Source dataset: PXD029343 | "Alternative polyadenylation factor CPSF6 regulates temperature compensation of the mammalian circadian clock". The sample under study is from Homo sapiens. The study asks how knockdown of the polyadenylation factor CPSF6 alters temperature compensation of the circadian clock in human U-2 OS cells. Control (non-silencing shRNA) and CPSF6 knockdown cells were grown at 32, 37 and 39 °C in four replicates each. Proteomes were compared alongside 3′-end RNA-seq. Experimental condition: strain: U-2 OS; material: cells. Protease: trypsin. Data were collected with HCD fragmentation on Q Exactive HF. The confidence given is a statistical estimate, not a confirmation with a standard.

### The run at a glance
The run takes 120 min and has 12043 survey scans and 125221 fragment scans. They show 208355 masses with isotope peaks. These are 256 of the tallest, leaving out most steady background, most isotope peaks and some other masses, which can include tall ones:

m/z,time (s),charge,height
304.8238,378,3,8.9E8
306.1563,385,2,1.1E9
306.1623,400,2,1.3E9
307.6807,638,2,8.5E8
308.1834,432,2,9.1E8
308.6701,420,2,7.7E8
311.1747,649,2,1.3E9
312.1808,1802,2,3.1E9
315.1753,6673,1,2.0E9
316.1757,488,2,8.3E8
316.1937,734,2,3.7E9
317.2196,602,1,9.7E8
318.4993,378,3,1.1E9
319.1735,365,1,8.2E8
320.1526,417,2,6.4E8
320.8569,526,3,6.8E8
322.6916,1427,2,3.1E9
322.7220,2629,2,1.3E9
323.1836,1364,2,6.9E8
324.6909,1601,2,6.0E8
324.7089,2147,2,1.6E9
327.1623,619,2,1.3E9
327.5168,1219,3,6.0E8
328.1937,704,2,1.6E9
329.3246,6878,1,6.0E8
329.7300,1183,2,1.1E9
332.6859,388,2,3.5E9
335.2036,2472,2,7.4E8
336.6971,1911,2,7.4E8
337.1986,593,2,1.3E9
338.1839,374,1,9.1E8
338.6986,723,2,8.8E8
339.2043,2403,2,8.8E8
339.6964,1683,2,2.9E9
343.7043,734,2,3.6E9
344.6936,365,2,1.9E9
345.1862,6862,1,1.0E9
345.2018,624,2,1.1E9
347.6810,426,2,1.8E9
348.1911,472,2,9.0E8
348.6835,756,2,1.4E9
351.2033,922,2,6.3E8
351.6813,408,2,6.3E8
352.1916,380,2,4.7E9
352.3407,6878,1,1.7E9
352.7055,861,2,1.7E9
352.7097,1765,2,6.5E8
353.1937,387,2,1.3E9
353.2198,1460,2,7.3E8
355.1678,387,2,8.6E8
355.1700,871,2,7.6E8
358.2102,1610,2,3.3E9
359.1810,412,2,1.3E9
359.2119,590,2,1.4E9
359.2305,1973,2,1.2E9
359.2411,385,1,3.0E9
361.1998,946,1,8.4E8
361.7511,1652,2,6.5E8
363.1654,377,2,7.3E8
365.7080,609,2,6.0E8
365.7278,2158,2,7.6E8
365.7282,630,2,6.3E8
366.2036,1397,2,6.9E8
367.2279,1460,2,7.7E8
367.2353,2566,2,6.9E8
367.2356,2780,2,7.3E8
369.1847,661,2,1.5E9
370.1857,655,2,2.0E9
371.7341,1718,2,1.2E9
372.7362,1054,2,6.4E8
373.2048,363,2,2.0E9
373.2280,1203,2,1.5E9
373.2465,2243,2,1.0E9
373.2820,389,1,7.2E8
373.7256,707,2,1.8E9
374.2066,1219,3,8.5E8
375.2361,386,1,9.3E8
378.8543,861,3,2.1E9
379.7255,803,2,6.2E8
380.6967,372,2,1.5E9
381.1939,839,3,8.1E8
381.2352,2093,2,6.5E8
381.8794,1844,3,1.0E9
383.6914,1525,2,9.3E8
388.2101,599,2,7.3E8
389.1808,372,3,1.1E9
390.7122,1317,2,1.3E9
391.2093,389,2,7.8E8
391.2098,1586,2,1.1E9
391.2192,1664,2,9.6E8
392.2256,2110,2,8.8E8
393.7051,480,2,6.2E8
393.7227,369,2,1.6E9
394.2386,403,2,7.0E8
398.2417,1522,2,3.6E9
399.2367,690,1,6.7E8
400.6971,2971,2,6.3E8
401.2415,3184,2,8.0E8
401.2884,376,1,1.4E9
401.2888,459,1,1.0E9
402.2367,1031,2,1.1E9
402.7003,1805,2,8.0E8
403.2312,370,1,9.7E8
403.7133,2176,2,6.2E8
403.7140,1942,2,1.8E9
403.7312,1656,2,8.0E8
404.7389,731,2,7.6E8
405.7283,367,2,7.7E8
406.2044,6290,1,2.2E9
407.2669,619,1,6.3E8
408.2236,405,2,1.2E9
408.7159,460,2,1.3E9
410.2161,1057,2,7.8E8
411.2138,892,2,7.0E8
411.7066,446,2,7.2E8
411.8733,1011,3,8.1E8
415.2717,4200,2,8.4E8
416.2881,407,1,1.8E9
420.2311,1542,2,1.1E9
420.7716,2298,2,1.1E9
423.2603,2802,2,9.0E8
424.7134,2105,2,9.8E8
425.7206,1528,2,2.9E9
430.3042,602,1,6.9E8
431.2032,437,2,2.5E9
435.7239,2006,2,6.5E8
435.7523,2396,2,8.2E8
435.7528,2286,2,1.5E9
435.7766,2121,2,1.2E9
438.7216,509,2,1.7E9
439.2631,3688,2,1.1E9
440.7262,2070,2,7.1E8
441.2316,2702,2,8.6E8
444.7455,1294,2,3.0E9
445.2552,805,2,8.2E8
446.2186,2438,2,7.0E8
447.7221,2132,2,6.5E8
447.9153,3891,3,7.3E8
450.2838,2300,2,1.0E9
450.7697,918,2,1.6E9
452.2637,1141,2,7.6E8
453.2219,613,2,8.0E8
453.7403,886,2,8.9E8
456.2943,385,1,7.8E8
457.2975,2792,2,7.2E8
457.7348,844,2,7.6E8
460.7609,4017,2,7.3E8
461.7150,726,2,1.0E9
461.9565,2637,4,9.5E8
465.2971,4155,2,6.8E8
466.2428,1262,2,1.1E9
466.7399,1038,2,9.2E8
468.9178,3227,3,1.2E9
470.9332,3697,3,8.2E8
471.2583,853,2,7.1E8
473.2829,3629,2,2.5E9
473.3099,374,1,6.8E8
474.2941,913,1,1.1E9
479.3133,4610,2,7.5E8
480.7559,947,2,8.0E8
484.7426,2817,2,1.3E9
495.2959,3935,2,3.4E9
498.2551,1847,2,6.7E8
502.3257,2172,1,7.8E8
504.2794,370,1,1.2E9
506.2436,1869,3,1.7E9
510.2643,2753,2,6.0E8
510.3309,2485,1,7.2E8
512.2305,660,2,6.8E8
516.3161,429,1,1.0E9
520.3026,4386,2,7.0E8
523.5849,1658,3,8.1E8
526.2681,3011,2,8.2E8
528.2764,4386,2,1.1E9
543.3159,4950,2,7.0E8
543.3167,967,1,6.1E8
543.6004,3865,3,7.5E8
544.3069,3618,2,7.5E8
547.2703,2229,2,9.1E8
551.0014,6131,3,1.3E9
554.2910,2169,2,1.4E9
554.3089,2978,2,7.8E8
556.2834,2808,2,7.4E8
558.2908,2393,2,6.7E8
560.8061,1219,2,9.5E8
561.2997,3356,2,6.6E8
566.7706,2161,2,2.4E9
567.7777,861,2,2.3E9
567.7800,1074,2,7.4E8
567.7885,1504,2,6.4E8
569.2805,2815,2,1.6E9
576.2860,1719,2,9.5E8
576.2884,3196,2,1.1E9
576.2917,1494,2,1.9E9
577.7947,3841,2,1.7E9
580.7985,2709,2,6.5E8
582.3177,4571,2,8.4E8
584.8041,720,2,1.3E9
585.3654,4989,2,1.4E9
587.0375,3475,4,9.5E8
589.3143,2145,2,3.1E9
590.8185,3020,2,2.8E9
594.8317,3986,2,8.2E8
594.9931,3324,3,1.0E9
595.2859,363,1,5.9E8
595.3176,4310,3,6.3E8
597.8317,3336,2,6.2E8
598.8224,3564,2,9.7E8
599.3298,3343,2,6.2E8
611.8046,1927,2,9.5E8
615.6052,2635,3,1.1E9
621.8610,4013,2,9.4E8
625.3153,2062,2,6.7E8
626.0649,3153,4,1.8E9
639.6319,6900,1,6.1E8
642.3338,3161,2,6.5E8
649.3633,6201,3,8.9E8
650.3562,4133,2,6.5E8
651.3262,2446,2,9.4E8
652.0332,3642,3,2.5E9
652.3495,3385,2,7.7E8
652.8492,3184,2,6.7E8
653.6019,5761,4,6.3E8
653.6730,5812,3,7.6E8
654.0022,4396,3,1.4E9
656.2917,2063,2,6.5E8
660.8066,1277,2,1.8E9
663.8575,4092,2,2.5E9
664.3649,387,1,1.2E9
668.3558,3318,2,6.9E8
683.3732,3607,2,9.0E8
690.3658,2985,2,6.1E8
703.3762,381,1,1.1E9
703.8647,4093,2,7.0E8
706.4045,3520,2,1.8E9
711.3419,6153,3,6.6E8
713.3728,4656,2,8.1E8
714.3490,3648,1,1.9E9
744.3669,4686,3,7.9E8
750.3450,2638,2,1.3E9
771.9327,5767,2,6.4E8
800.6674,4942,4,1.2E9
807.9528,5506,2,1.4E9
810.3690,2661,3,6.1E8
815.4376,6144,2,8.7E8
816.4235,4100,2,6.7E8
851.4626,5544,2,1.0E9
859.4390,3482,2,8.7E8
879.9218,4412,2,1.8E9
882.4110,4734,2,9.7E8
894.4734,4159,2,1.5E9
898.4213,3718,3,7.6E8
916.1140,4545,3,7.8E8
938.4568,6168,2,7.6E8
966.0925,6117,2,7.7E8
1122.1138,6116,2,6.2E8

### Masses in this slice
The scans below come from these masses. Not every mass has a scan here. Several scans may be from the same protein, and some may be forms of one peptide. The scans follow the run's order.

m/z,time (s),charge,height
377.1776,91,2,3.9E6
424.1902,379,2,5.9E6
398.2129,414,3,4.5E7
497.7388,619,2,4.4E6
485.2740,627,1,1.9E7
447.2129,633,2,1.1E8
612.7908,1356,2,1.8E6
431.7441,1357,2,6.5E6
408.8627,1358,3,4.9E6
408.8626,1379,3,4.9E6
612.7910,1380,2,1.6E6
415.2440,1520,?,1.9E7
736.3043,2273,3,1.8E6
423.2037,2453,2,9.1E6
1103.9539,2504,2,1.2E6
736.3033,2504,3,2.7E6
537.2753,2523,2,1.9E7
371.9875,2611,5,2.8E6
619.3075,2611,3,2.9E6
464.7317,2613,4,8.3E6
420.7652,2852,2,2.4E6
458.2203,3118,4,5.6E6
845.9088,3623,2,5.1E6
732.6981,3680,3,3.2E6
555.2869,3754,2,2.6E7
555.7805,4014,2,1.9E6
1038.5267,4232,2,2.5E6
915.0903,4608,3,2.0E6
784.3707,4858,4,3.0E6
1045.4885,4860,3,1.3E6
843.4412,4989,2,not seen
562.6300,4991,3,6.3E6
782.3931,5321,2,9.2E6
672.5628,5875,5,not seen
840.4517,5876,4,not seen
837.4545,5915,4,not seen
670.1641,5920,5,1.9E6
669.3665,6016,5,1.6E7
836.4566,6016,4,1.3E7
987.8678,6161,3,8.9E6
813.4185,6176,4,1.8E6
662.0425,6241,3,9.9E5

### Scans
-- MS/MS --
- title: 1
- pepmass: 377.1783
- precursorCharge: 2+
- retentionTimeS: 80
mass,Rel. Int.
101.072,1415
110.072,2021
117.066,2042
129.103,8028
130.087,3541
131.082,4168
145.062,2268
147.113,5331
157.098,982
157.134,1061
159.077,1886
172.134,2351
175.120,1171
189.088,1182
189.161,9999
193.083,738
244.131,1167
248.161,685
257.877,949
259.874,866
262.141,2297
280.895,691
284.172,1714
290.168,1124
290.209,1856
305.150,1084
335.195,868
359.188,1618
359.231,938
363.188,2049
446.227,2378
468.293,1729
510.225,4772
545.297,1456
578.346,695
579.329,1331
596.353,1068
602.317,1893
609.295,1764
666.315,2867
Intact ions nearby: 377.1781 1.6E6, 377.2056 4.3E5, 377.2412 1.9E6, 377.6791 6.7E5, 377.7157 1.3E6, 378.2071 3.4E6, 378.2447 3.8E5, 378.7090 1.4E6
Marked peaks:
- y1-H2O, 129.103
- y1, 147.113
- y4, 510.225
- y1-NH3, 130.087
- y6, 666.315
- y4-CH4SO, 446.227
- b2, 145.062
- y3, 363.188
- a2, 117.066
- y6-CH4SO, 602.317
- y5, 609.295
- y5-CH4SO, 545.297
- b3, 244.131
- y5++, 305.150
Best hit: SGVM(+15.99)SEK
Conf.: 0.99
Source protein: H/ACA ribonucleoprotein complex subunit DKC1 (DKC1, O60832)

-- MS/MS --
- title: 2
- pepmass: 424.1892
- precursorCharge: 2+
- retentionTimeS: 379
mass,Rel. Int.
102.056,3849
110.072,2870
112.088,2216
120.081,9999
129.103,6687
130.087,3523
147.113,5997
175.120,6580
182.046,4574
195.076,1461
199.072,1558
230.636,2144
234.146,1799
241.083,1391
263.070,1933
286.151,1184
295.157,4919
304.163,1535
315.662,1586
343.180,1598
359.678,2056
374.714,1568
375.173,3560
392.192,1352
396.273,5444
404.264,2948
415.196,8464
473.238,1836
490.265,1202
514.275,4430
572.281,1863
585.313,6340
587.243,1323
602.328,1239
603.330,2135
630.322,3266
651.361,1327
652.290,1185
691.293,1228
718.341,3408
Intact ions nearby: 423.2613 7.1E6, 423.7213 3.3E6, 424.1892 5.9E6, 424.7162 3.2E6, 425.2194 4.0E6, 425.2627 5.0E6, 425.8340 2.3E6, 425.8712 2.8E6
Marked peaks:
- y1, 175.120
- y7, 585.313
- y6, 514.275
- immonium R-NH3, 112.088
- b2, 263.070
- b2-CH4SO, 199.072
- precursor-CH4SO++, 392.192
Best hit: DM(+15.99)AGGAGPR
Conf.: 0.90
Source protein: Kinesin light chain 2 (KLC2, Q9H0B6)

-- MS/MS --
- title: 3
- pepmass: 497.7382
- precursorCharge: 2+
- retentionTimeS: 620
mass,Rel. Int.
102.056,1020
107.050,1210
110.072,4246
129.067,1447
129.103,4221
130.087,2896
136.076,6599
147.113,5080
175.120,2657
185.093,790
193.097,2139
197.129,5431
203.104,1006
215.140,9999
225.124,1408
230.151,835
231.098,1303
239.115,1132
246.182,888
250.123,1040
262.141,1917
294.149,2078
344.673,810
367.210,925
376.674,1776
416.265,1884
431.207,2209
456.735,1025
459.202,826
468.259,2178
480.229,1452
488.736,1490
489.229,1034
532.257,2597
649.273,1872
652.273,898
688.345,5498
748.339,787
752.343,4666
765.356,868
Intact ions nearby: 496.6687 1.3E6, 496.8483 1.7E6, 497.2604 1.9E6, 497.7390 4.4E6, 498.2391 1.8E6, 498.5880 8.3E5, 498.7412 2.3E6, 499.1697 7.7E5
Marked peaks:
- a2, 215.140
- immonium Y, 136.076
- y6-CH4SO, 688.345
- y1, 147.113
- y6, 752.343
- immonium H, 110.072
- y1-H2O, 129.103
- y1-NH3, 130.087
- y4, 532.257
- y3, 431.207
- y4-CH4SO, 468.259
- y2, 294.149
- y6++, 376.674
- precursor-H2O++, 488.736
- b2-H2O, 225.124
- int TH, 239.115
- precursor-NH3++, 489.229
- a1, 102.056
- y3-CH4SO, 367.210
- y2-CH4SO, 230.151
- int GYTH, 459.202
- y6-CH4SO++, 344.673
Best hit: EIGYTHM(+15.99)K
Conf.: 0.99
Source protein: Replication factor C subunit 2 (RFC2, P35250)

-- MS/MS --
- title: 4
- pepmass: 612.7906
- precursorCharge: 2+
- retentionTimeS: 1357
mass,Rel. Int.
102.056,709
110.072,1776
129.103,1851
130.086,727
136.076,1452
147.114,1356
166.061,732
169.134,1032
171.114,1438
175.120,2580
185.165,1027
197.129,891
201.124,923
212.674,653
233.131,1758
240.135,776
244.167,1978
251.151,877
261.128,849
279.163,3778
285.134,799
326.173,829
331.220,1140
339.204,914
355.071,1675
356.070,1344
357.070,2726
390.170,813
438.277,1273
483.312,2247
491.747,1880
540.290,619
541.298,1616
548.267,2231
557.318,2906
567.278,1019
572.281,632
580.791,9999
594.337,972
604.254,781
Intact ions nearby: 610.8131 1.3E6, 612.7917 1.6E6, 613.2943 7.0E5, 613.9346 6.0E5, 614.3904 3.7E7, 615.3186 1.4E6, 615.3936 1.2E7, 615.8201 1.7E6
Marked peaks:
- precursor-CH4SO++, 580.791
- y4++, 279.163
- y4, 557.318
- y1, 175.120
- a2, 233.131
- immonium Y, 136.076
- y2, 331.220
- b2-CH4SO, 197.129
- b2, 261.128
- b3-CH4SO, 326.173
- b3, 390.170
- immonium E, 102.056
- y4-NH3, 540.290
Best hit: M(+15.99)IEYDPERR
Conf.: 0.99
Source protein: H/ACA ribonucleoprotein complex subunit DKC1 (DKC1, O60832)

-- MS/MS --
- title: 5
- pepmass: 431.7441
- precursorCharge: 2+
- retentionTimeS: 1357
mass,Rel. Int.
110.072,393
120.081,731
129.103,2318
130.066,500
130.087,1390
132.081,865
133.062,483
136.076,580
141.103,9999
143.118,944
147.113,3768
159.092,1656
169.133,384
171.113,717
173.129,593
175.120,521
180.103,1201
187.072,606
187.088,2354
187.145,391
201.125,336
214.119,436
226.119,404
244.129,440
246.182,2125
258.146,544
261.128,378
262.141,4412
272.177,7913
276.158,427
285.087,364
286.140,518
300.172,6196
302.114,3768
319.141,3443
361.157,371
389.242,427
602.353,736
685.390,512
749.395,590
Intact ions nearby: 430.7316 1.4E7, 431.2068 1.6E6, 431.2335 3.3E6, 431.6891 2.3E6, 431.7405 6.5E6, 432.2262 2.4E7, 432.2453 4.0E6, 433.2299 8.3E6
Marked peaks:
- y1, 147.113
- y1-H2O, 129.103
- y1-NH3, 130.087
- y5, 602.353
- y6, 749.395
- y2-H2O, 258.146
- y6-CH4SO, 685.390
- y3, 389.242
- y2, 276.158
- b2, 261.128
Best hit: LM(+15.99)NVIEK
Conf.: 0.90
Source protein: Replication factor C subunit 2 (RFC2, P35250)

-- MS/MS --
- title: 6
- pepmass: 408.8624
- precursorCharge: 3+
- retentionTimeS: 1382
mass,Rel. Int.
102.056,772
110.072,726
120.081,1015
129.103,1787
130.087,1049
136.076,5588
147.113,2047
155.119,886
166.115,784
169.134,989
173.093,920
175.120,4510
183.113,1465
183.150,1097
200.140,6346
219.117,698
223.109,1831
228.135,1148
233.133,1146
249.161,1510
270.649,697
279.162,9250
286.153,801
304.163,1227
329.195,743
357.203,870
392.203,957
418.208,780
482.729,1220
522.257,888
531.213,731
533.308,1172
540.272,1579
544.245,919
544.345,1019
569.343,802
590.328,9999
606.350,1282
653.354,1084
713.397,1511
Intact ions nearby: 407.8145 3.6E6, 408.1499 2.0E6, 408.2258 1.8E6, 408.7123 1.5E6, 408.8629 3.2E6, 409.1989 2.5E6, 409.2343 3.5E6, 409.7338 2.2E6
Marked peaks:
- y4++, 279.162
- immonium Y, 136.076
- y1, 175.120
- y7++, 482.729
- a2, 233.133
- y2++, 166.115
- y6++, 418.208
- immonium E, 102.056
- y4-NH3++, 270.649
Best hit: M(+15.99)IEYDPERR
Conf.: 0.99
Source protein: H/ACA ribonucleoprotein complex subunit DKC1 (DKC1, O60832)

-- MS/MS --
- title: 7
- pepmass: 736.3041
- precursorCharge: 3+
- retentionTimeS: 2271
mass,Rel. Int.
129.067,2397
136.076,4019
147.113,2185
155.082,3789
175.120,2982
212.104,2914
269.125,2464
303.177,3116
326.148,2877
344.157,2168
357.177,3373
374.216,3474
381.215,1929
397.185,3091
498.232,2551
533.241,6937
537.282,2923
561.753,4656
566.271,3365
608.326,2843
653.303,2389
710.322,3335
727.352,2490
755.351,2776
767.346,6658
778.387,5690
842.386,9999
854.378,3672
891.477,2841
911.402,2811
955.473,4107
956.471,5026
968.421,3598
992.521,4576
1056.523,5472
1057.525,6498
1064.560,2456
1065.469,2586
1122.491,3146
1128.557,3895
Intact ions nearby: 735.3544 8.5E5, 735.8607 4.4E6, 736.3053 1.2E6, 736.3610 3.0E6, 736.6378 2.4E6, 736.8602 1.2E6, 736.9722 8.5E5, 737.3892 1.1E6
Marked peaks:
- y13++, 533.241
- y9, 767.346
- y14++, 561.753
- immonium Y, 136.076
- y10, 854.378
- y12, 968.421
- y6, 566.271
- y8, 710.322
- y14, 1122.491
- y1, 175.120
- int GGP, 212.104
- y11, 911.402
- y13, 1065.469
- int GPGG, 269.125
- y7, 653.303
Best hit: NM(+15.99)GGPYGGGN(+0.98)YGPGGSGGSGGYGGR
Conf.: 0.40
Alternative assignments: N(+0.98)M(+15.99)GGPYGGGNYGPGGSGGSGGYGGR (confidence 0.30); NM(+15.99)GGPYGGGNYGPGGSGGSGGYGGR selected as M+1 (confidence 0.05); something unlisted (confidence 0.25)
Source protein: Heterogeneous nuclear ribonucleoproteins A2/B1 (HNRNPA2B1, P22626), if the peptide is right

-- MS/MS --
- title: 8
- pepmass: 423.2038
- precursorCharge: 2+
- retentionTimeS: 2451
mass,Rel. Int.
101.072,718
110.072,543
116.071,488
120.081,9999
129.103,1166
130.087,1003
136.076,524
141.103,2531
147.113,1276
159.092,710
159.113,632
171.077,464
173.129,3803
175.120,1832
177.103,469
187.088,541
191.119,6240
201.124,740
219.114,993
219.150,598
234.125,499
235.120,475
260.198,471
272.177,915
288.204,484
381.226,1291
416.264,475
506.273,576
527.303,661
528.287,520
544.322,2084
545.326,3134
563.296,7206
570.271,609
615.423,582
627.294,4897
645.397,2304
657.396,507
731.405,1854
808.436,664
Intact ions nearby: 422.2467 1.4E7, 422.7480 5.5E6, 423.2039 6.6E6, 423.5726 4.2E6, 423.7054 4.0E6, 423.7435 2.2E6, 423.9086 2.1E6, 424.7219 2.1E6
Marked peaks:
- immonium F, 120.081
- y5-CH4SO, 563.296
- a2, 191.119
- y5, 627.294
- y1, 175.120
- b2, 219.114
- y4, 570.271
- y4-CH4SO, 506.273
Best hit: AFGFM(+15.99)TR
Conf.: 0.98
Source protein: Pterin-4-alpha-carbinolamine dehydratase (PCBD1, P61457)

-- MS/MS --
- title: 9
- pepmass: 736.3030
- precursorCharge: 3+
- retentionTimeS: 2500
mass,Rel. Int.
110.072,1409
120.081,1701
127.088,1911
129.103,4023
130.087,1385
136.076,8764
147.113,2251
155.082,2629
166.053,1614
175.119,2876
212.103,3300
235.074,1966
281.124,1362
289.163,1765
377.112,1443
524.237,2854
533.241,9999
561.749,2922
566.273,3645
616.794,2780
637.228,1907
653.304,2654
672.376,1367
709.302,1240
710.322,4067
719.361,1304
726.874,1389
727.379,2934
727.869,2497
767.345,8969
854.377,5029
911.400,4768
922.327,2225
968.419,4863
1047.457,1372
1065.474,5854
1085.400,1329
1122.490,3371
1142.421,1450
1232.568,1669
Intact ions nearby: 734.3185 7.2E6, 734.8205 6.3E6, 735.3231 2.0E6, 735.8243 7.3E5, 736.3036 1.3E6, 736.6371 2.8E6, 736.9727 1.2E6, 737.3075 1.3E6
Marked peaks:
- y13++, 533.241
- y9, 767.345
- immonium Y, 136.076
- y13, 1065.474
- y10, 854.377
- y12, 968.419
- y11, 911.400
- y8, 710.322
- y6, 566.273
- y14, 1122.490
- int GGP, 212.103
- y14++, 561.749
- y1, 175.119
- y13-H2O++, 524.237
- y7, 653.304
- int GP, 155.082
- b10, 922.327
- a2, 235.074
- int GP-CO, 127.088
- b6, 637.228
- y3, 289.163
- b12, 1142.421
- b4, 377.112
- y13-H2O, 1047.457
- b11, 1085.400
Best hit: N(+0.98)M(+15.99)GGPYGGGNYGPGGSGGSGGYGGR
Conf.: 0.90
Source protein: Heterogeneous nuclear ribonucleoproteins A2/B1 (HNRNPA2B1, P22626)

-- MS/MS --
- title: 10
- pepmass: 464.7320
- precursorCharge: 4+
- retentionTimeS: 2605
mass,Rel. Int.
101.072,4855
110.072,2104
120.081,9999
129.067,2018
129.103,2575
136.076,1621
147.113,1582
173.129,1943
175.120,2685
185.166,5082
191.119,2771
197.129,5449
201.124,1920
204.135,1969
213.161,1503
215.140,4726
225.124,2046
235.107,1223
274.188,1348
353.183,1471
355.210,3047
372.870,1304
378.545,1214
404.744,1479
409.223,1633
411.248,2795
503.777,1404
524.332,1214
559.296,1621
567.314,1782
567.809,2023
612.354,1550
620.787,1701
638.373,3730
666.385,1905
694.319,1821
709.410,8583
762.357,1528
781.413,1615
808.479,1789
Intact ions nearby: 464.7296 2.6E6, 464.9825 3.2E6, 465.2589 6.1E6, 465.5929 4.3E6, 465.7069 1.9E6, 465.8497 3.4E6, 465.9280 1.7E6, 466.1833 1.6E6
Marked peaks:
- immonium F, 120.081
- a2, 185.166
- immonium Q, 101.072
- y1, 175.120
- immonium H, 110.072
- y11++, 694.319
- y10++, 620.787
- y3, 409.223
- y6, 762.357
- b2, 213.161
Best hit: VIAGQFFGHHHTDSFR
Conf.: 0.90
Source protein: Acid sphingomyelinase-like phosphodiesterase 3b (SMPDL3B, Q92485)
Likely interfering peptide: ELQNTVANLHVR/3 at m/z 465.26, with y2 274.188, y3 411.248, y4 524.332, y5 638.373, y6 709.410, y7 808.479

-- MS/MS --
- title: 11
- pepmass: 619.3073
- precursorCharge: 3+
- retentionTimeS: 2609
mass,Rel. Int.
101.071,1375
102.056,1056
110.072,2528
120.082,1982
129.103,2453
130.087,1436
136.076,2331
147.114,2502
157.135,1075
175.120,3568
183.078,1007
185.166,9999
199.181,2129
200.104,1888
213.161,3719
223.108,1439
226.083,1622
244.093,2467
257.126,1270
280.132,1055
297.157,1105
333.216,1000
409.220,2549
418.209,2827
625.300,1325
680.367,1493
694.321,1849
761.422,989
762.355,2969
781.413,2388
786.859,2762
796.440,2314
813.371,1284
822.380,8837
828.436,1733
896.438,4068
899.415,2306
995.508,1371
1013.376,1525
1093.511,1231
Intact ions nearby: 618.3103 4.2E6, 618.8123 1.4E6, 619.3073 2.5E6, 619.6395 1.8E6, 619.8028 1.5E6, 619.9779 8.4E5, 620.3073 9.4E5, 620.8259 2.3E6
Same neutral mass as scan 10, in a different charge state and at about the same time. The peaks in common include that scan's b2, y1, y3, y6 and y11++.
Marked peaks:
- a2, 185.166
- y14++, 822.380
- b2, 213.161
- y1, 175.120
- y6, 762.355
- y13++, 786.859
- y3, 409.220
- immonium H, 110.072
- y7, 899.415
- immonium F, 120.082
- y11++, 694.321
- immonium Q, 101.071
- y5, 625.300
- y14-H2O++, 813.371
- int AGQ, 257.126
Best hit: VIAGQFFGHHHTDSFR
Conf.: 0.99
Source protein: Acid sphingomyelinase-like phosphodiesterase 3b (SMPDL3B, Q92485)

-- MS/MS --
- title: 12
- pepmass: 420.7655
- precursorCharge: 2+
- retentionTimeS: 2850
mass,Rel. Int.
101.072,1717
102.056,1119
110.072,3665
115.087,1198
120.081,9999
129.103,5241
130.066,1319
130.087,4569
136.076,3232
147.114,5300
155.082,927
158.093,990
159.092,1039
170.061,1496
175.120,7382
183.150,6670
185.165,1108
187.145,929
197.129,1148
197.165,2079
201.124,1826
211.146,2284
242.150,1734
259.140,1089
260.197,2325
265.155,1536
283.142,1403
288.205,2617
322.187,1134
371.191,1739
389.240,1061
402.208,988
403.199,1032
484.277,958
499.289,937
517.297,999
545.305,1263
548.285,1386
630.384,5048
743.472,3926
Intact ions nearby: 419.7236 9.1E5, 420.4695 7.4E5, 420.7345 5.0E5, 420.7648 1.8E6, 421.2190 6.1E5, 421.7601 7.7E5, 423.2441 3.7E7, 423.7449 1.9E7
Marked peaks:
- a2, 183.150
- y1, 147.114
- y1-H2O, 129.103
- y5, 630.384
- y1-NH3, 130.087
- y6, 743.472
- y2, 260.197
- b2, 211.146
- int LQE, 371.191
- immonium Q, 101.072
- immonium E, 102.056
- y3, 389.240
- y4, 517.297
- int LLQE, 484.277
- y4-H2O, 499.289
Best hit: PLLQELK
Conf.: 0.99
Source protein: Fatty acid synthase (FASN, P49327)

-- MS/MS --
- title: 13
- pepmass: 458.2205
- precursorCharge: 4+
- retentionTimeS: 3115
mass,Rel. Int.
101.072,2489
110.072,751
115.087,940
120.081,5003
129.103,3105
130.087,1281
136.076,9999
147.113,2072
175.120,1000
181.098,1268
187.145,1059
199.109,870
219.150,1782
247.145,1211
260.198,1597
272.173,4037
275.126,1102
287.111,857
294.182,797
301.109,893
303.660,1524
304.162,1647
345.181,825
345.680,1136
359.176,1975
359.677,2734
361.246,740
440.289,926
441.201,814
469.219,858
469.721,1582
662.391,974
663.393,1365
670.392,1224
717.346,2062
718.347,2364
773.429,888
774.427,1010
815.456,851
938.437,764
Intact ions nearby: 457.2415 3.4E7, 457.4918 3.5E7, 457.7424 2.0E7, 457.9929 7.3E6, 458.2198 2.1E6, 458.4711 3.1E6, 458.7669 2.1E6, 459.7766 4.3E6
Marked peaks:
- immonium Y, 136.076
- immonium Q, 101.072
- b6, 717.346
- y2, 304.162
- y1, 175.120
Best hit: KM(+15.99)AQELYM(+15.99)EQKNER
Conf.: 0.60
Alternative assignments: something unlisted (confidence 0.40)
Source protein: Eukaryotic translation initiation factor 3 subunit B (EIF3B, P55884), if the peptide is right

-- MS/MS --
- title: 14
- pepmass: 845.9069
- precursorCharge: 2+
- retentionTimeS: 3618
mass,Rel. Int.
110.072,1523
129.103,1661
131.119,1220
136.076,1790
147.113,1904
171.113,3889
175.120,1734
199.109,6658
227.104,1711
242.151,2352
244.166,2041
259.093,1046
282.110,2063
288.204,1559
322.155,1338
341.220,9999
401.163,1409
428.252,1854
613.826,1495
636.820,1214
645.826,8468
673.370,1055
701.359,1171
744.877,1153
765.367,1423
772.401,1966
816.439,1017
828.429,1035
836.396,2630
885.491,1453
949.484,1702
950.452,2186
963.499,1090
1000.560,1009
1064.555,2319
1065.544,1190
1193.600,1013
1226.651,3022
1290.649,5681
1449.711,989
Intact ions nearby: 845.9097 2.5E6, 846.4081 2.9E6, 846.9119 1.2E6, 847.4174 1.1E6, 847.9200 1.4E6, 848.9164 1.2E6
Marked peaks:
- y3, 341.220
- y11++, 645.826
- int PT, 199.109
- y11, 1290.649
- int PT-CO, 171.113
- y11-CH4SO, 1226.651
- y9, 1064.555
- b3-H2O, 282.110
- y2, 244.166
- y1, 147.113
- y4, 428.252
- int PE, 227.104
- y1-H2O, 129.103
- y11-CH4SO++, 613.826
- b4, 401.163
- y11-H2O++, 636.820
- y13++, 744.877
- y8, 963.499
- y7, 816.439
- y10, 1193.600
Best hit: DSPTPETFQM(+15.99)LSPPK
Conf.: 0.99
Source protein: Isoform 2 of Procollagen-lysine,2-oxoglutarate 5-dioxygenase 2 (PLOD2, O00469-2) (or a close relative)

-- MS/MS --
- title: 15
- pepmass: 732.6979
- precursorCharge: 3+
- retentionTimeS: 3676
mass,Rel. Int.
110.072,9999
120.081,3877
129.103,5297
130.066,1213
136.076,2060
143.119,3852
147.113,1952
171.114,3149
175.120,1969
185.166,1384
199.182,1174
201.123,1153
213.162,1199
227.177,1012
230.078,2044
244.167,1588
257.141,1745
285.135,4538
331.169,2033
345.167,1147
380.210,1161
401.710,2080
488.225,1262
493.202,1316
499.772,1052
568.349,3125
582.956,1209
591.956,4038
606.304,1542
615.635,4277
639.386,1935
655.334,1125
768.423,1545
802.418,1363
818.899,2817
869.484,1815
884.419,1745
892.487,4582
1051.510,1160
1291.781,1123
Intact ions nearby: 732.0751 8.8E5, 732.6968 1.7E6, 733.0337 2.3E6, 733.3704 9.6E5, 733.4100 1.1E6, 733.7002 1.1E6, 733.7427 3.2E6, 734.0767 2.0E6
Marked peaks:
- immonium H, 110.072
- b2, 285.135
- immonium F, 120.081
- b14++, 818.899
- a2, 257.141
- b7, 884.419
- b3-H2O, 380.210
Best hit: HFLLEEDKPEEPTAHAFVS
Conf.: 0.35
Alternative assignments: something unlisted (confidence 0.65)
Source protein: Fatty acid synthase (FASN, P49327), if the peptide is right

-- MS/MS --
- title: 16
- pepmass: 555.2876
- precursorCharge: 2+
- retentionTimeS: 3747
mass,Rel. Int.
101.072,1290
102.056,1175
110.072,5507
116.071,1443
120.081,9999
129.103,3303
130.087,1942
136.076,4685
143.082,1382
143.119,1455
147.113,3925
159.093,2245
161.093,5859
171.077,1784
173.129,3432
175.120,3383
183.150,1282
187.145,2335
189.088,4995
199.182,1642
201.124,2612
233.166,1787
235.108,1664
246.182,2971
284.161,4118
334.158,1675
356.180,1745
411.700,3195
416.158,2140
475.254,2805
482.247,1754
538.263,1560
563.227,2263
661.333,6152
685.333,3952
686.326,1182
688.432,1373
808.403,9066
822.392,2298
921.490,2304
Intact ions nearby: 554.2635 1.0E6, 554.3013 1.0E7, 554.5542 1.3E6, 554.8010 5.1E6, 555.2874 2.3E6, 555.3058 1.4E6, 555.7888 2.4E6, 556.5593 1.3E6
Marked peaks:
- immonium F, 120.081
- y6, 808.403
- y5, 661.333
- a2, 161.093
- b2, 189.088
- b3-H2O, 284.161
- y1, 147.113
- int SI-CO, 173.129
- y1-H2O, 129.103
- y2, 246.182
- y4, 475.254
- int SI, 201.124
- y7, 921.490
- int FWND, 563.227
- immonium W, 159.093
- int WND, 416.158
- y1-NH3, 130.087
- b2-H2O, 171.077
- int FW, 334.158
Best hit: TSIFWNDVK
Conf.: 0.99
Source protein: Eukaryotic translation initiation factor 3 subunit B (EIF3B, P55884)

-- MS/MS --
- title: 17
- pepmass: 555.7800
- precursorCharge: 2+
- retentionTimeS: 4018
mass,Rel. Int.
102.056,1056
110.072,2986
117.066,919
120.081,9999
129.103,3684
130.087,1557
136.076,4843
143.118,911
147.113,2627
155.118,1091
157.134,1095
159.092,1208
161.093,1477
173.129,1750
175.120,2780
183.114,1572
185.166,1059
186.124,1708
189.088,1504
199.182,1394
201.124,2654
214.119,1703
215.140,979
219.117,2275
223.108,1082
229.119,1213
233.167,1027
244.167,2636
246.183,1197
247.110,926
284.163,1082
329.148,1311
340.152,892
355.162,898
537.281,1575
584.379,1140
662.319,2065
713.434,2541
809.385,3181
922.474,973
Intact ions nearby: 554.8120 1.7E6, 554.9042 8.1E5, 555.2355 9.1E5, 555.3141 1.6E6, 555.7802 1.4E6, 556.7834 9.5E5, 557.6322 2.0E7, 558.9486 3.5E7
Relative to scan 16, the neutral mass is about 0.98 Da heavier. The peaks in common include scan 16's b2, y1 and y2. Moved by the same mass: scan 16's y5 to 662.319, y6 to 809.385, y7 to 922.474.
Marked peaks:
- immonium F, 120.081
- y1-H2O, 129.103
- y6, 809.385
- y1, 147.113
- y5, 662.319
- y1-NH3, 130.087
- b2, 189.088
- a2, 161.093
- immonium W, 159.092
- y2, 246.183
- b3-H2O, 284.163
- y7, 922.474
Best hit: TSIFWN(+0.98)DVK
Conf.: 0.95
Source protein: Eukaryotic translation initiation factor 3 subunit B (EIF3B, P55884)

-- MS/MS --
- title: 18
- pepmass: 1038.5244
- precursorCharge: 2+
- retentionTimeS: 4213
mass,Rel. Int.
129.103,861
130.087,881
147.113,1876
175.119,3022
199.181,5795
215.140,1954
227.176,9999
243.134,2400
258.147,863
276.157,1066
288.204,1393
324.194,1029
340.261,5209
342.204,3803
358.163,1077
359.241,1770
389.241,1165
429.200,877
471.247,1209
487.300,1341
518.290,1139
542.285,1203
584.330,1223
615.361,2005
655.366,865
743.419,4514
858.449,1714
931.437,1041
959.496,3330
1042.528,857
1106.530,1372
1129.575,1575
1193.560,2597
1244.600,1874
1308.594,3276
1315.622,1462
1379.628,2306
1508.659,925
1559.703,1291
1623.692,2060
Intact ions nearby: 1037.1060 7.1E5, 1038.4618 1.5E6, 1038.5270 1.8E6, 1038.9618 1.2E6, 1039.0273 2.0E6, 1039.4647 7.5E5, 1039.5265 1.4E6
Marked peaks:
- b2, 227.176
- a2, 199.181
- b3, 340.261
- y7, 743.419
- int ILD, 342.204
- y9, 959.496
- y12, 1308.594
- y1, 175.119
- y11, 1193.560
- y13, 1379.628
- y15, 1623.692
- y5, 615.361
- y3, 359.241
- y8, 858.449
- b12-H2O, 1315.622
- y2, 288.204
- y10, 1106.530
- y4, 487.300
- y15-CH4SO, 1559.703
- y9-H2O++, 471.247
- int LDE, 358.163
- y14, 1508.659
- int LDEA, 429.200
- y10-CH4SO, 1042.528
Best hit: IIILDEADSM(+15.99)TDGAQQALR
Conf.: 0.99
Source protein: Replication factor C subunit 2 (RFC2, P35250)

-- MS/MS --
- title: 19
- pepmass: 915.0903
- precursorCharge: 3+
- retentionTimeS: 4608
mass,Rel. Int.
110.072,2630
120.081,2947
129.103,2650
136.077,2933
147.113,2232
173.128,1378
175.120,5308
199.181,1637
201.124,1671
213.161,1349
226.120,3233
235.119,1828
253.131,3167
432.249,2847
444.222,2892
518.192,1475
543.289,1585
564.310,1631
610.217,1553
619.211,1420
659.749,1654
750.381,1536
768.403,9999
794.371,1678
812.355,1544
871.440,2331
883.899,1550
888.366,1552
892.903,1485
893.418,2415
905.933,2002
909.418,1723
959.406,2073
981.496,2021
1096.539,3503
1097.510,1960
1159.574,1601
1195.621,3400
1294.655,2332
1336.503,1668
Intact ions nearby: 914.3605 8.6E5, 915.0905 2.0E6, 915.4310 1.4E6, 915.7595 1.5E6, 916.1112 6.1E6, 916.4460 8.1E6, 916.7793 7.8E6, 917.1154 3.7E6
Marked peaks:
- y7, 768.403
- y1, 175.120
- y10, 1096.539
- y11, 1195.621
- int PQ, 226.120
- y4, 444.222
- y12, 1294.655
- y9, 981.496
- precursor-NH3+++, 909.418
- b12, 1336.503
- b12-H2O++, 659.749
- y5, 543.289
- b11-H2O++, 610.217
- y7-H2O, 750.381
- b9++, 518.192
- b11++, 619.211
- int VI, 213.161
Best hit: DRPQEADGIDSVIVVDNVPQVGPDR with an iron(III) ion in place of three protons (+52.911 Da) (unlocalised)
Conf.: 0.40
Alternative assignments: something unlisted (confidence 0.60)
Source protein: Eukaryotic translation initiation factor 3 subunit B (EIF3B, P55884), if the peptide is right

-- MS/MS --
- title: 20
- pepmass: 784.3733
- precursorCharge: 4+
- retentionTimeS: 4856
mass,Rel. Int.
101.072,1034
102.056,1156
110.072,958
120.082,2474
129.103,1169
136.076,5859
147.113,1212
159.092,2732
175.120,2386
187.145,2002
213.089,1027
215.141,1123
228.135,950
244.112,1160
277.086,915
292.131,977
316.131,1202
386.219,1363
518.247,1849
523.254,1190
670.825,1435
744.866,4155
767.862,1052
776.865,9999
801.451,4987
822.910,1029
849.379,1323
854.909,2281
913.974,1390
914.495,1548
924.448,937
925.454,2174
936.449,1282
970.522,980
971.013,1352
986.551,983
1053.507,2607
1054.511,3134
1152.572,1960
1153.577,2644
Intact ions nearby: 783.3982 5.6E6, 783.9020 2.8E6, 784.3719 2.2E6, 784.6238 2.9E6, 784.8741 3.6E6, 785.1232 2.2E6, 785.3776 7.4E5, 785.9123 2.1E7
Marked peaks:
- y14++, 776.865
- immonium Y, 136.076
- y14-CH4SO++, 744.866
- immonium W, 159.092
- y1, 175.120
- y16++, 854.909
- int LT-CO, 187.145
- y14+++, 518.247
- y12++, 670.825
- b6, 849.379
- y17++, 936.449
- b2, 316.131
- immonium E, 102.056
- int LT, 215.141
- y14-H2O++, 767.862
- immonium Q, 101.072
- y16-CH4SO++, 822.910
- int PD, 213.089
- int YQ, 292.131
- immonium H, 110.072
Best hit: WELEYQLTEAYGVPDASAHSM(+15.99)HTVLDR
Conf.: 0.90
Source protein: Acid sphingomyelinase-like phosphodiesterase 3b (SMPDL3B, Q92485)

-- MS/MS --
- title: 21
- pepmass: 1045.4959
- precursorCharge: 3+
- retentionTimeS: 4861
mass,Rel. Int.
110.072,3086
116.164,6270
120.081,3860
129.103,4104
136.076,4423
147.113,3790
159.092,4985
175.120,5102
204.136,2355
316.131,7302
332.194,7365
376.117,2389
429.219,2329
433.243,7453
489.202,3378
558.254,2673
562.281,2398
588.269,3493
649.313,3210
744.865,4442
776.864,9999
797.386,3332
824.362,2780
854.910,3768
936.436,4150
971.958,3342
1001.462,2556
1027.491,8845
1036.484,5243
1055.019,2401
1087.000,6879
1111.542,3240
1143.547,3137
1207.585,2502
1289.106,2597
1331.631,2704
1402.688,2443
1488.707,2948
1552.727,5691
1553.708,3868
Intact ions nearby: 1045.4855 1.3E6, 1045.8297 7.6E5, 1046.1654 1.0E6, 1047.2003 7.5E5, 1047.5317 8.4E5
The same neutral mass as scan 20, in a different charge state and at about the same time. Shared peaks include scan 20's b2, y1, y14++, y16++ and y17++.
Marked peaks:
- y14++, 776.864
- y19-H2O++, 1027.491
- b2, 316.131
- y20++, 1087.000
- y14, 1552.727
- y19++, 1036.484
- y1, 175.120
- immonium W, 159.092
- y14-CH4SO++, 744.865
- immonium Y, 136.076
- y17++, 936.436
- y16++, 854.910
- y18++, 971.958
- y9, 1111.542
- y21++, 1143.547
- immonium H, 110.072
- b4, 558.254
- y23++, 1289.106
- y22++, 1207.585
- b3, 429.219
Best hit: WELEYQLTEAYGVPDASAHSM(+15.99)HTVLDR
Conf.: 0.99
Source protein: Acid sphingomyelinase-like phosphodiesterase 3b (SMPDL3B, Q92485)

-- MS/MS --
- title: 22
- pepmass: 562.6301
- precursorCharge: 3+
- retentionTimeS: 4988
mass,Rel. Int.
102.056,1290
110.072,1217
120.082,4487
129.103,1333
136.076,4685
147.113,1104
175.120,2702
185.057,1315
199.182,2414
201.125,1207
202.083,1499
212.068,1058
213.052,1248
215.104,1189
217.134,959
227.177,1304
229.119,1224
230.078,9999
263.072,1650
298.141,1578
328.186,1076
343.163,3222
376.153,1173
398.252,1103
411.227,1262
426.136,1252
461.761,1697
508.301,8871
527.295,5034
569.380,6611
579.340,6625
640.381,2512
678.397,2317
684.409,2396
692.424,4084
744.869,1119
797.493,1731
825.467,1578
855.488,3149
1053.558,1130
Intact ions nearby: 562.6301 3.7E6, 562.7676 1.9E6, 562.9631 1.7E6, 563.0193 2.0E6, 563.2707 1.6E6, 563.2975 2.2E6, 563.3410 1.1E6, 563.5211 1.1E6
Marked peaks:
- b2, 230.078
- y4, 508.301
- y5, 579.340
- immonium Y, 136.076
- y6, 692.424
- b3, 343.163
- y7, 855.488
- y1, 175.120
- int LL-CO, 199.182
- int DM(+15.99), 263.072
- a2, 202.083
- int LL, 227.177
- int DM(+15.99)Y, 426.136
- b2-NH3, 213.052
- int LD, 229.119
- immonium H, 110.072
- int LD-CO, 201.125
- int LDM(+15.99), 376.153
- y9-CH4SO, 1053.558
- b2-H2O, 212.068
Best hit: DNLLLDM(+15.99)YLAPHVR
Conf.: 0.99
Source protein: COP9 signalosome complex subunit 1 (GPS1, Q13098)
Likely interfering peptide: VDILDPALLR/2 at m/z 562.84, with b2 215.104, b3 328.186, y5 569.380, y6 684.409, y7 797.493

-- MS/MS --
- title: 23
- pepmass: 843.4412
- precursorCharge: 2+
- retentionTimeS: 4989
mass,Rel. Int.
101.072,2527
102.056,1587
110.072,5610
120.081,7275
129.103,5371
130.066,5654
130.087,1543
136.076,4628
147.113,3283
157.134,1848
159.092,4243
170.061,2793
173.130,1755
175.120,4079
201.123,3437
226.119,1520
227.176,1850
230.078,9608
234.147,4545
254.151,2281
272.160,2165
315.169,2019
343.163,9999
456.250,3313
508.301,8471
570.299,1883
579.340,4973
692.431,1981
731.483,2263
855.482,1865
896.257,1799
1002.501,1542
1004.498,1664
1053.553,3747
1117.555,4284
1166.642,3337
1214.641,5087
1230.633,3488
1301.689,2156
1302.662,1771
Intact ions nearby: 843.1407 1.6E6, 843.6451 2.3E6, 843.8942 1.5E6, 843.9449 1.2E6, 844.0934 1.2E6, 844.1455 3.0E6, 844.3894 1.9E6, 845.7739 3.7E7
Same neutral mass as scan 22, at another charge and at about the same time. Shared peaks include scan 22's b2, b3, y1, y4, y5, y6 and y7.
Marked peaks:
- b3, 343.163
- b2, 230.078
- y4, 508.301
- immonium H, 110.072
- y5, 579.340
- immonium Y, 136.076
- y9, 1117.555
- y1, 175.120
- y9-CH4SO, 1053.553
- y10, 1230.633
- y10-CH4SO, 1166.642
- b4, 456.250
- a3, 315.169
- y6, 692.431
- y7, 855.482
- int LL, 227.176
Best hit: DNLLLDM(+15.99)YLAPHVR
Conf.: 0.99
Source protein: COP9 signalosome complex subunit 1 (GPS1, Q13098)

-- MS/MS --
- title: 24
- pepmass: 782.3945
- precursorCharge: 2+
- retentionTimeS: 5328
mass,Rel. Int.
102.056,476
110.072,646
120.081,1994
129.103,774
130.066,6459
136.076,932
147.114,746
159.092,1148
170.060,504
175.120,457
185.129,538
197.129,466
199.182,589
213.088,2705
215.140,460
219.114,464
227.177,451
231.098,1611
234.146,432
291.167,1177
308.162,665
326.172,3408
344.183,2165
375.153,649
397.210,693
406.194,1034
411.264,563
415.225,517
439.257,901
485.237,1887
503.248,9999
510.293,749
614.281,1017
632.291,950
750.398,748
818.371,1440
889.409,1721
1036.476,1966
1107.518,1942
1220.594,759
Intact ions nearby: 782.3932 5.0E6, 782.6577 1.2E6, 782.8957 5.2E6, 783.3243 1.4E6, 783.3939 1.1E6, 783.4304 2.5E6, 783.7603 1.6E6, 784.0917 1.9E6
Marked peaks:
- y5, 503.248
- b3-H2O, 326.172
- b2-H2O, 213.088
- b3, 344.183
- immonium F, 120.081
- y9, 1036.476
- y10, 1107.518
- y5-H2O, 485.237
- y8, 889.409
- b2, 231.098
- y7, 818.371
- y3, 291.167
- immonium W, 159.092
- y4, 406.194
- y6-H2O, 614.281
- y6, 632.291
- b4-H2O, 439.257
- y1-H2O, 129.103
- y11, 1220.594
- b5-H2O, 510.293
- y1, 147.114
- int II-CO, 199.182
- int IA, 185.129
- a1, 102.056
- int TI-H2O, 197.129
- int AF, 219.114
- int TI, 215.140
- int II, 227.177
- y2, 234.146
Best hit: ETIIAFAWEPN(+0.98)GSK
Conf.: 0.99
Source protein: Eukaryotic translation initiation factor 3 subunit B (EIF3B, P55884)

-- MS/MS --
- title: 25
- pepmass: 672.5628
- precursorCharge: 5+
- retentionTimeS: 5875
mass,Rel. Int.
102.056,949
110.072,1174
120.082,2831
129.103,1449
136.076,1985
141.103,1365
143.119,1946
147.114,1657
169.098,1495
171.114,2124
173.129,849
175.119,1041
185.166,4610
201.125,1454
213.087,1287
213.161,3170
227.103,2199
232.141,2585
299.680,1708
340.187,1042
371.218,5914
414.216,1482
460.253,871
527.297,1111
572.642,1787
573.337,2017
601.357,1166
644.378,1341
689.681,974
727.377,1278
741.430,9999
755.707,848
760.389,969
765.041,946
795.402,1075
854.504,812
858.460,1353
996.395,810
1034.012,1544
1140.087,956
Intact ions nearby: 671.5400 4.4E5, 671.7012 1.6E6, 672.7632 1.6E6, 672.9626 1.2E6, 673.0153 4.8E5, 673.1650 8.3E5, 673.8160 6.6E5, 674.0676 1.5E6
Marked peaks:
- y7, 741.430
- y7++, 371.218
- a2, 185.166
- b2, 213.161
- immonium F, 120.082
- y2, 232.141
- int PE, 227.103
- int GL, 171.114
- y5, 573.337
- int GL-CO, 143.119
- int AP, 169.098
- int LS, 201.125
- int AP-CO, 141.103
- y6, 644.378
- immonium H, 110.072
- int PEI, 340.187
- y1, 175.119
- b20+++, 760.389
- b20++, 1140.087
- immonium E, 102.056
- y4, 460.253
- int LS-CO, 173.129
- y8, 854.504
Best hit: VLLSLEHGLW(+15.99)APNLHFHSPNPEIPALLDGR
Conf.: 0.30
Alternative assignments: something unlisted (confidence 0.70)
Source protein: Fatty acid synthase (FASN, P49327), if the peptide is right

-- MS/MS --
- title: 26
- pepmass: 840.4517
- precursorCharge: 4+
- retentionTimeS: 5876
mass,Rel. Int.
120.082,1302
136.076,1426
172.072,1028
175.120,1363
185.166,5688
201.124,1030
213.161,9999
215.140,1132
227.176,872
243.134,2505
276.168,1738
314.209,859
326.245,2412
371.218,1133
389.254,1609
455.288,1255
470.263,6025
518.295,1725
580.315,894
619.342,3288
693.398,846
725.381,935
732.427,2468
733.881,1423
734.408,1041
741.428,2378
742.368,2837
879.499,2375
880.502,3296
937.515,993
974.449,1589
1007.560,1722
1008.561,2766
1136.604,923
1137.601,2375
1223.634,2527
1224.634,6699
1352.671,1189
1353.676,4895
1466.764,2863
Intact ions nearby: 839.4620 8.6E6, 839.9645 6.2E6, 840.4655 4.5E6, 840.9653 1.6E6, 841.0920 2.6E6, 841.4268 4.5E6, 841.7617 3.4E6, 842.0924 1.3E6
Marked peaks:
- b2, 213.161
- a2, 185.166
- b3, 326.245
- y7, 741.428
- y1, 175.120
- immonium F, 120.082
- y7++, 371.218
- int LLS, 314.209
Best hit: VLLSLEHGLW(+15.99)APNLHFHSPNPEIPALLDGR
Conf.: 0.30
Alternative assignments: something unlisted (confidence 0.70)
Source protein: Fatty acid synthase (FASN, P49327), if the peptide is right

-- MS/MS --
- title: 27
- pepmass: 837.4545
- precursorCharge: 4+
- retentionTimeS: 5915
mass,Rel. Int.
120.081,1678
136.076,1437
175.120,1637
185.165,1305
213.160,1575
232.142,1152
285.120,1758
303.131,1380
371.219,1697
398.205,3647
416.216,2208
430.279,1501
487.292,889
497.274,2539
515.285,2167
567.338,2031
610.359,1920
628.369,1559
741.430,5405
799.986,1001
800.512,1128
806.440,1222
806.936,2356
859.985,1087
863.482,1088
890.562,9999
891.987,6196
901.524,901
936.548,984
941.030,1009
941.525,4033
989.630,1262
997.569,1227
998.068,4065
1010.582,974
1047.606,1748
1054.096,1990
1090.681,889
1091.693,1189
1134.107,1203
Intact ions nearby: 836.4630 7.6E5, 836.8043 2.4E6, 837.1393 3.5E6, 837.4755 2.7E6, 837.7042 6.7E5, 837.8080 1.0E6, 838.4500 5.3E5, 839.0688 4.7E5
Marked peaks:
- y7, 741.430
- y7++, 371.219
- immonium F, 120.081
- y1, 175.120
- b2, 213.160
- a2, 185.165
- b20++, 1134.107
- y2, 232.142
Best hit: VLLSLEHGLW(+3.99)APNLHFHSPNPEIPALLDGR
Conf.: 0.25
Alternative assignments: something unlisted (confidence 0.75)
Source protein: Fatty acid synthase (FASN, P49327), if the peptide is right

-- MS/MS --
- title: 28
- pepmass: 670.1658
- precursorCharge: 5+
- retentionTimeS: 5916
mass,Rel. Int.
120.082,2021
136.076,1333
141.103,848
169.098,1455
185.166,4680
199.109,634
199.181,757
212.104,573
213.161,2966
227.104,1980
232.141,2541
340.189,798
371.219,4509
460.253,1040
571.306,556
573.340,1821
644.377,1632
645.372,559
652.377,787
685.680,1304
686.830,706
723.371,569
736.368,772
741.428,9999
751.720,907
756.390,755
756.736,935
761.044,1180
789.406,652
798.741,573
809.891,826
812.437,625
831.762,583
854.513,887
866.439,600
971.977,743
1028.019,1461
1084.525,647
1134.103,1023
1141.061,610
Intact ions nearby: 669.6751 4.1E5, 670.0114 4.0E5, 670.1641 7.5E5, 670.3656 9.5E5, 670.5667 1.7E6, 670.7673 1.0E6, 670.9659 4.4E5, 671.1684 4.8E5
Marked peaks:
- y7, 741.428
- a2, 185.166
- y7++, 371.219
- b2, 213.161
- y2, 232.141
- immonium F, 120.082
- int PE, 227.104
- y5, 573.340
- y6, 644.377
- int AP, 169.098
- y4, 460.253
- b20++, 1134.103
- y8, 854.513
- int AP-CO, 141.103
- int PEI, 340.189
- b20+++, 756.390
- int PE-CO, 199.109
- b22+++, 831.762
- int PN, 212.104
Best hit: VLLSLEHGLW(+3.99)APNLHFHSPNPEIPALLDGR
Conf.: 0.30
Alternative assignments: something unlisted (confidence 0.70)
Source protein: Fatty acid synthase (FASN, P49327), if the peptide is right

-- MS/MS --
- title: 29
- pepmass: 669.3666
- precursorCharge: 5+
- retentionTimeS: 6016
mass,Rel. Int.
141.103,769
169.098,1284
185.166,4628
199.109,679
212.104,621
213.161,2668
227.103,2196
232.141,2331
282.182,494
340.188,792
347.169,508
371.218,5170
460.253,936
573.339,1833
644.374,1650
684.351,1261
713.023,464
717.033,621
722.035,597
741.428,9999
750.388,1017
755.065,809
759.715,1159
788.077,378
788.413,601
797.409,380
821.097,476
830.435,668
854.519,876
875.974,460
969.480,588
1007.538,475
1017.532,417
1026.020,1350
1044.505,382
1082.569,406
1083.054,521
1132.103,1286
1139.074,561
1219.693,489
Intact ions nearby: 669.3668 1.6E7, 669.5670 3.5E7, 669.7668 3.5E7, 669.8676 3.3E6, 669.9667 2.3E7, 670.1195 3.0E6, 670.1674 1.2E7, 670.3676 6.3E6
Marked peaks:
- y7, 741.428
- y7++, 371.218
- a2, 185.166
- b2, 213.161
- y2, 232.141
- int PE, 227.103
- y5, 573.339
- y6, 644.374
- b20++, 1132.103
- int AP, 169.098
- y4, 460.253
- y8, 854.519
- b20+++, 755.065
- int PEI, 340.188
- int AP-CO, 141.103
- int PE-CO, 199.109
- b22+++, 830.435
- int PN, 212.104
- y3, 347.169
- int IPA, 282.182
- b11, 1219.693
Best hit: VLLSLEHGLWAPNLHFHSPNPEIPALLDGR
Conf.: 0.90
Source protein: Fatty acid synthase (FASN, P49327)

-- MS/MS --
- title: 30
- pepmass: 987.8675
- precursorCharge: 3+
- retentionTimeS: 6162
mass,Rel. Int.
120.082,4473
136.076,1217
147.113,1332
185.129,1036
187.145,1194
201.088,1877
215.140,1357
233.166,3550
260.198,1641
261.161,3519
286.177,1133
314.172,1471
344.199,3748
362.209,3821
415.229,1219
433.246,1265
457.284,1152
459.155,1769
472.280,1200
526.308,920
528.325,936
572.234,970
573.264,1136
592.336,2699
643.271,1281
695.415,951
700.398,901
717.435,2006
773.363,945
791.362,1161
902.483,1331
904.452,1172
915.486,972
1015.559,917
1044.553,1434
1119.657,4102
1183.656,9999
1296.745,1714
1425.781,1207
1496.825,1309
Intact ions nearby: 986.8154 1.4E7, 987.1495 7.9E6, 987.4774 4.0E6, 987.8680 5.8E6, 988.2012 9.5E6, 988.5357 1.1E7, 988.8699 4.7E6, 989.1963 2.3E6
Marked peaks:
- y11, 1183.656
- immonium F, 120.082
- y11-CH4SO, 1119.657
- b3, 362.209
- b3-H2O, 344.199
- a2, 233.166
- b2, 261.161
- y11++, 592.336
- int AE, 201.088
- y12, 1296.745
- y2, 260.198
- int LAE, 314.172
- y4-NH3++, 215.140
- y1, 147.113
- y8, 902.483
- y14, 1496.825
- int FTLA, 433.246
- y13, 1425.781
- b4-H2O, 457.284
- int TLA, 286.177
- int LA, 185.129
- b5-H2O, 528.325
- y9, 1015.559
Best hit: LFTLAESLGGFESLAELPAIM(+15.99)THASVLK
Conf.: 0.90
Source protein: Cystathionine gamma-lyase (CTH, P32929)

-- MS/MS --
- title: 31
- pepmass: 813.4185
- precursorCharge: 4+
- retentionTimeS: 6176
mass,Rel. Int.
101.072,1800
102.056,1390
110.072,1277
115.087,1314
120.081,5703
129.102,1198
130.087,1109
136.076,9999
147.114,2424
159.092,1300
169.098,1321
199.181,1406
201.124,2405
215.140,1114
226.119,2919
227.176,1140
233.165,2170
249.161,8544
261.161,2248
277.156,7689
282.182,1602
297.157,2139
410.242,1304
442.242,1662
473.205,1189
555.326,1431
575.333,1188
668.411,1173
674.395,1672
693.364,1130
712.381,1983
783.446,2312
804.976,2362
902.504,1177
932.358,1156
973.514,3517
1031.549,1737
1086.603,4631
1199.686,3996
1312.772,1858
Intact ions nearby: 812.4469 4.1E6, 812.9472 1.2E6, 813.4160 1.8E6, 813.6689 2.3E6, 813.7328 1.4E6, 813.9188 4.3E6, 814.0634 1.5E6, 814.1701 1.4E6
Marked peaks:
- immonium Y, 136.076
- a2, 249.161
- b2, 277.156
- immonium F, 120.081
- y9, 1086.603
- y10, 1199.686
- y8, 973.514
- int PQ, 226.119
- y1, 147.114
- int VT, 201.124
- y7, 783.446
- int PQA, 297.157
- y11, 1312.772
- immonium Q, 101.072
- y4, 442.242
- y5, 555.326
- int II-CO, 199.181
- int PQAI, 410.242
- immonium W, 159.092
- immonium H, 110.072
- y1-H2O, 129.102
- int PLM(+15.99)D, 473.205
- y6, 668.411
- int II, 227.176
- b6-H2O, 693.364
- int LT, 215.140
- y1-NH3, 130.087
Best hit: YLVTFSPLM(+15.99)DTQDDPQAIIIW(+3.99)DILTGHK
Conf.: 0.40
Alternative assignments: something unlisted (confidence 0.60)
Source protein: Eukaryotic translation initiation factor 3 subunit B (EIF3B, P55884), if the peptide is right

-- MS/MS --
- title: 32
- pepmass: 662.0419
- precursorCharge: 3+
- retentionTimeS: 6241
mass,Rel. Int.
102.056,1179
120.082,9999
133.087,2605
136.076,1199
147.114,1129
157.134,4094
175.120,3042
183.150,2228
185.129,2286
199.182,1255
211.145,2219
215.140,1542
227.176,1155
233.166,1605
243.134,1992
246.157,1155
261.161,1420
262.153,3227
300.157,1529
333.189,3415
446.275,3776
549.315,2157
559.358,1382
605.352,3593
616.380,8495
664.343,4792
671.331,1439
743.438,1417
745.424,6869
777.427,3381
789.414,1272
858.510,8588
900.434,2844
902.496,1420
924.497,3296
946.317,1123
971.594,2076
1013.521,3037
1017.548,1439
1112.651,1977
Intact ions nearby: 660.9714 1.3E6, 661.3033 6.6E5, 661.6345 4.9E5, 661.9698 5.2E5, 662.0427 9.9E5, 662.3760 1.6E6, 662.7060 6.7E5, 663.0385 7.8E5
Marked peaks:
- y8, 858.510
- y6, 616.380
- y7, 745.424
- a2, 157.134
- y4, 446.275
- y3, 333.189
- y1, 175.120
- b9, 1013.521
- b8, 900.434
- b2, 185.129
- y9, 971.594
- int LE, 243.134
- int LT, 215.140
- int LEG, 300.157
- b6, 671.331
- y5, 559.358
- int LI-CO, 199.182
- immonium E, 102.056
- int LI, 227.176
- y2, 246.157
Best hit: ALEDELTQLILEGLISAR
Conf.: 0.99
Source protein: COP9 signalosome complex subunit 1 (GPS1, Q13098)

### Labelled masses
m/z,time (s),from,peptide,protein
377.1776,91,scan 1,SGVM(+15.99)SEK,DKC1
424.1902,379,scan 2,DM(+15.99)AGGAGPR,KLC2
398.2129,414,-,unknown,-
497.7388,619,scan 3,EIGYTHM(+15.99)K,RFC2
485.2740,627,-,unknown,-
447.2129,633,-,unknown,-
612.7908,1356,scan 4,M(+15.99)IEYDPERR,DKC1
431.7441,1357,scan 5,LM(+15.99)NVIEK,RFC2
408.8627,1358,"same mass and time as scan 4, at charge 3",M(+15.99)IEYDPERR,DKC1
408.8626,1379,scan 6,M(+15.99)IEYDPERR,DKC1
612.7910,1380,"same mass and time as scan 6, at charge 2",M(+15.99)IEYDPERR,DKC1
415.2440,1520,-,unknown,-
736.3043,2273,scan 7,NM(+15.99)GGPYGGGN(+0.98)YGPGGSGGSGGYGGR (only a guess),"HNRNPA2B1, if the peptide is right"
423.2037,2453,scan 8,AFGFM(+15.99)TR,PCBD1
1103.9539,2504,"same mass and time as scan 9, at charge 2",N(+0.98)M(+15.99)GGPYGGGNYGPGGSGGSGGYGGR,HNRNPA2B1
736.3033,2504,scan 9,N(+0.98)M(+15.99)GGPYGGGNYGPGGSGGSGGYGGR,HNRNPA2B1
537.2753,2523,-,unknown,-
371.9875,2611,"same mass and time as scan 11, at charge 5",VIAGQFFGHHHTDSFR,SMPDL3B
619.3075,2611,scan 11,VIAGQFFGHHHTDSFR,SMPDL3B
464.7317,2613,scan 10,VIAGQFFGHHHTDSFR,SMPDL3B
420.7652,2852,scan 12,PLLQELK,FASN
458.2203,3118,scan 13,KM(+15.99)AQELYM(+15.99)EQKNER (uncertain),"EIF3B, if the peptide is right"
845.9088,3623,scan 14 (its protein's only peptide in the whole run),DSPTPETFQM(+15.99)LSPPK,PLOD2 (or a close relative) (rests on one peptide)
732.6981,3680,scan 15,HFLLEEDKPEEPTAHAFVS (only a guess),"FASN, if the peptide is right"
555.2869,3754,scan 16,TSIFWNDVK,EIF3B
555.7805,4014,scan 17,TSIFWN(+0.98)DVK,EIF3B
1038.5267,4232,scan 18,IIILDEADSM(+15.99)TDGAQQALR,RFC2
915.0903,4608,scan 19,DRPQEADGIDSVIVVDNVPQVGPDR with an iron(III) ion in place of three protons (+52.911 Da); the site is not settled (only a guess),"EIF3B, if the peptide is right"
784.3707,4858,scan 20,WELEYQLTEAYGVPDASAHSM(+15.99)HTVLDR,SMPDL3B
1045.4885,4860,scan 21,WELEYQLTEAYGVPDASAHSM(+15.99)HTVLDR,SMPDL3B
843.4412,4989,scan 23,DNLLLDM(+15.99)YLAPHVR,GPS1
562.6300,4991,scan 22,DNLLLDM(+15.99)YLAPHVR,GPS1
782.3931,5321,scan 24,ETIIAFAWEPN(+0.98)GSK,EIF3B
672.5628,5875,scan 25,VLLSLEHGLW(+15.99)APNLHFHSPNPEIPALLDGR (only a guess),"FASN, if the peptide is right"
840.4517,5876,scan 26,VLLSLEHGLW(+15.99)APNLHFHSPNPEIPALLDGR (only a guess),"FASN, if the peptide is right"
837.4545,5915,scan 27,VLLSLEHGLW(+3.99)APNLHFHSPNPEIPALLDGR (only a guess),"FASN, if the peptide is right"
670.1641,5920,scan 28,VLLSLEHGLW(+3.99)APNLHFHSPNPEIPALLDGR (only a guess),"FASN, if the peptide is right"
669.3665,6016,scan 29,VLLSLEHGLWAPNLHFHSPNPEIPALLDGR,FASN
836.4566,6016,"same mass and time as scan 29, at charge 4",VLLSLEHGLWAPNLHFHSPNPEIPALLDGR,FASN
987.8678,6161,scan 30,LFTLAESLGGFESLAELPAIM(+15.99)THASVLK,CTH
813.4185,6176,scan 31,YLVTFSPLM(+15.99)DTQDDPQAIIIW(+3.99)DILTGHK (only a guess),"EIF3B, if the peptide is right"
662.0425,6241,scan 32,ALEDELTQLILEGLISAR,GPS1

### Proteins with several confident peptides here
- Scans 1, 4 and 6: 2 peptides of H/ACA ribonucleoprotein complex subunit DKC1 (DKC1, O60832). These scans cover residues 204-212 and 251-257 of its 514 residues.
- Scans 3, 5 and 18: 3 peptides of Replication factor C subunit 2 (RFC2, P35250). These scans cover residues 137-155, 202-208 and 319-326 of its 354 residues.
- Scans 10, 11, 20 and 21: 2 peptides of Acid sphingomyelinase-like phosphodiesterase 3b (SMPDL3B, Q92485). These scans cover residues 269-284 and 355-381 of its 455 residues.
- Scans 12 and 29: 2 peptides of Fatty acid synthase (FASN, P49327). These scans cover residues 344-373 and 693-699 of its 2511 residues. Scans 15, 25, 26, 27 and 28 may belong here too.
- Scans 16, 17 and 24: 2 peptides of Eukaryotic translation initiation factor 3 subunit B (EIF3B, P55884). These scans cover residues 316-324 and 563-576 of its 814 residues. Scans 13, 19 and 31 may belong here too.
- Scans 22, 23 and 32: 2 peptides of COP9 signalosome complex subunit 1 (GPS1, Q13098). These scans cover residues 350-363 and 399-416 of its 491 residues.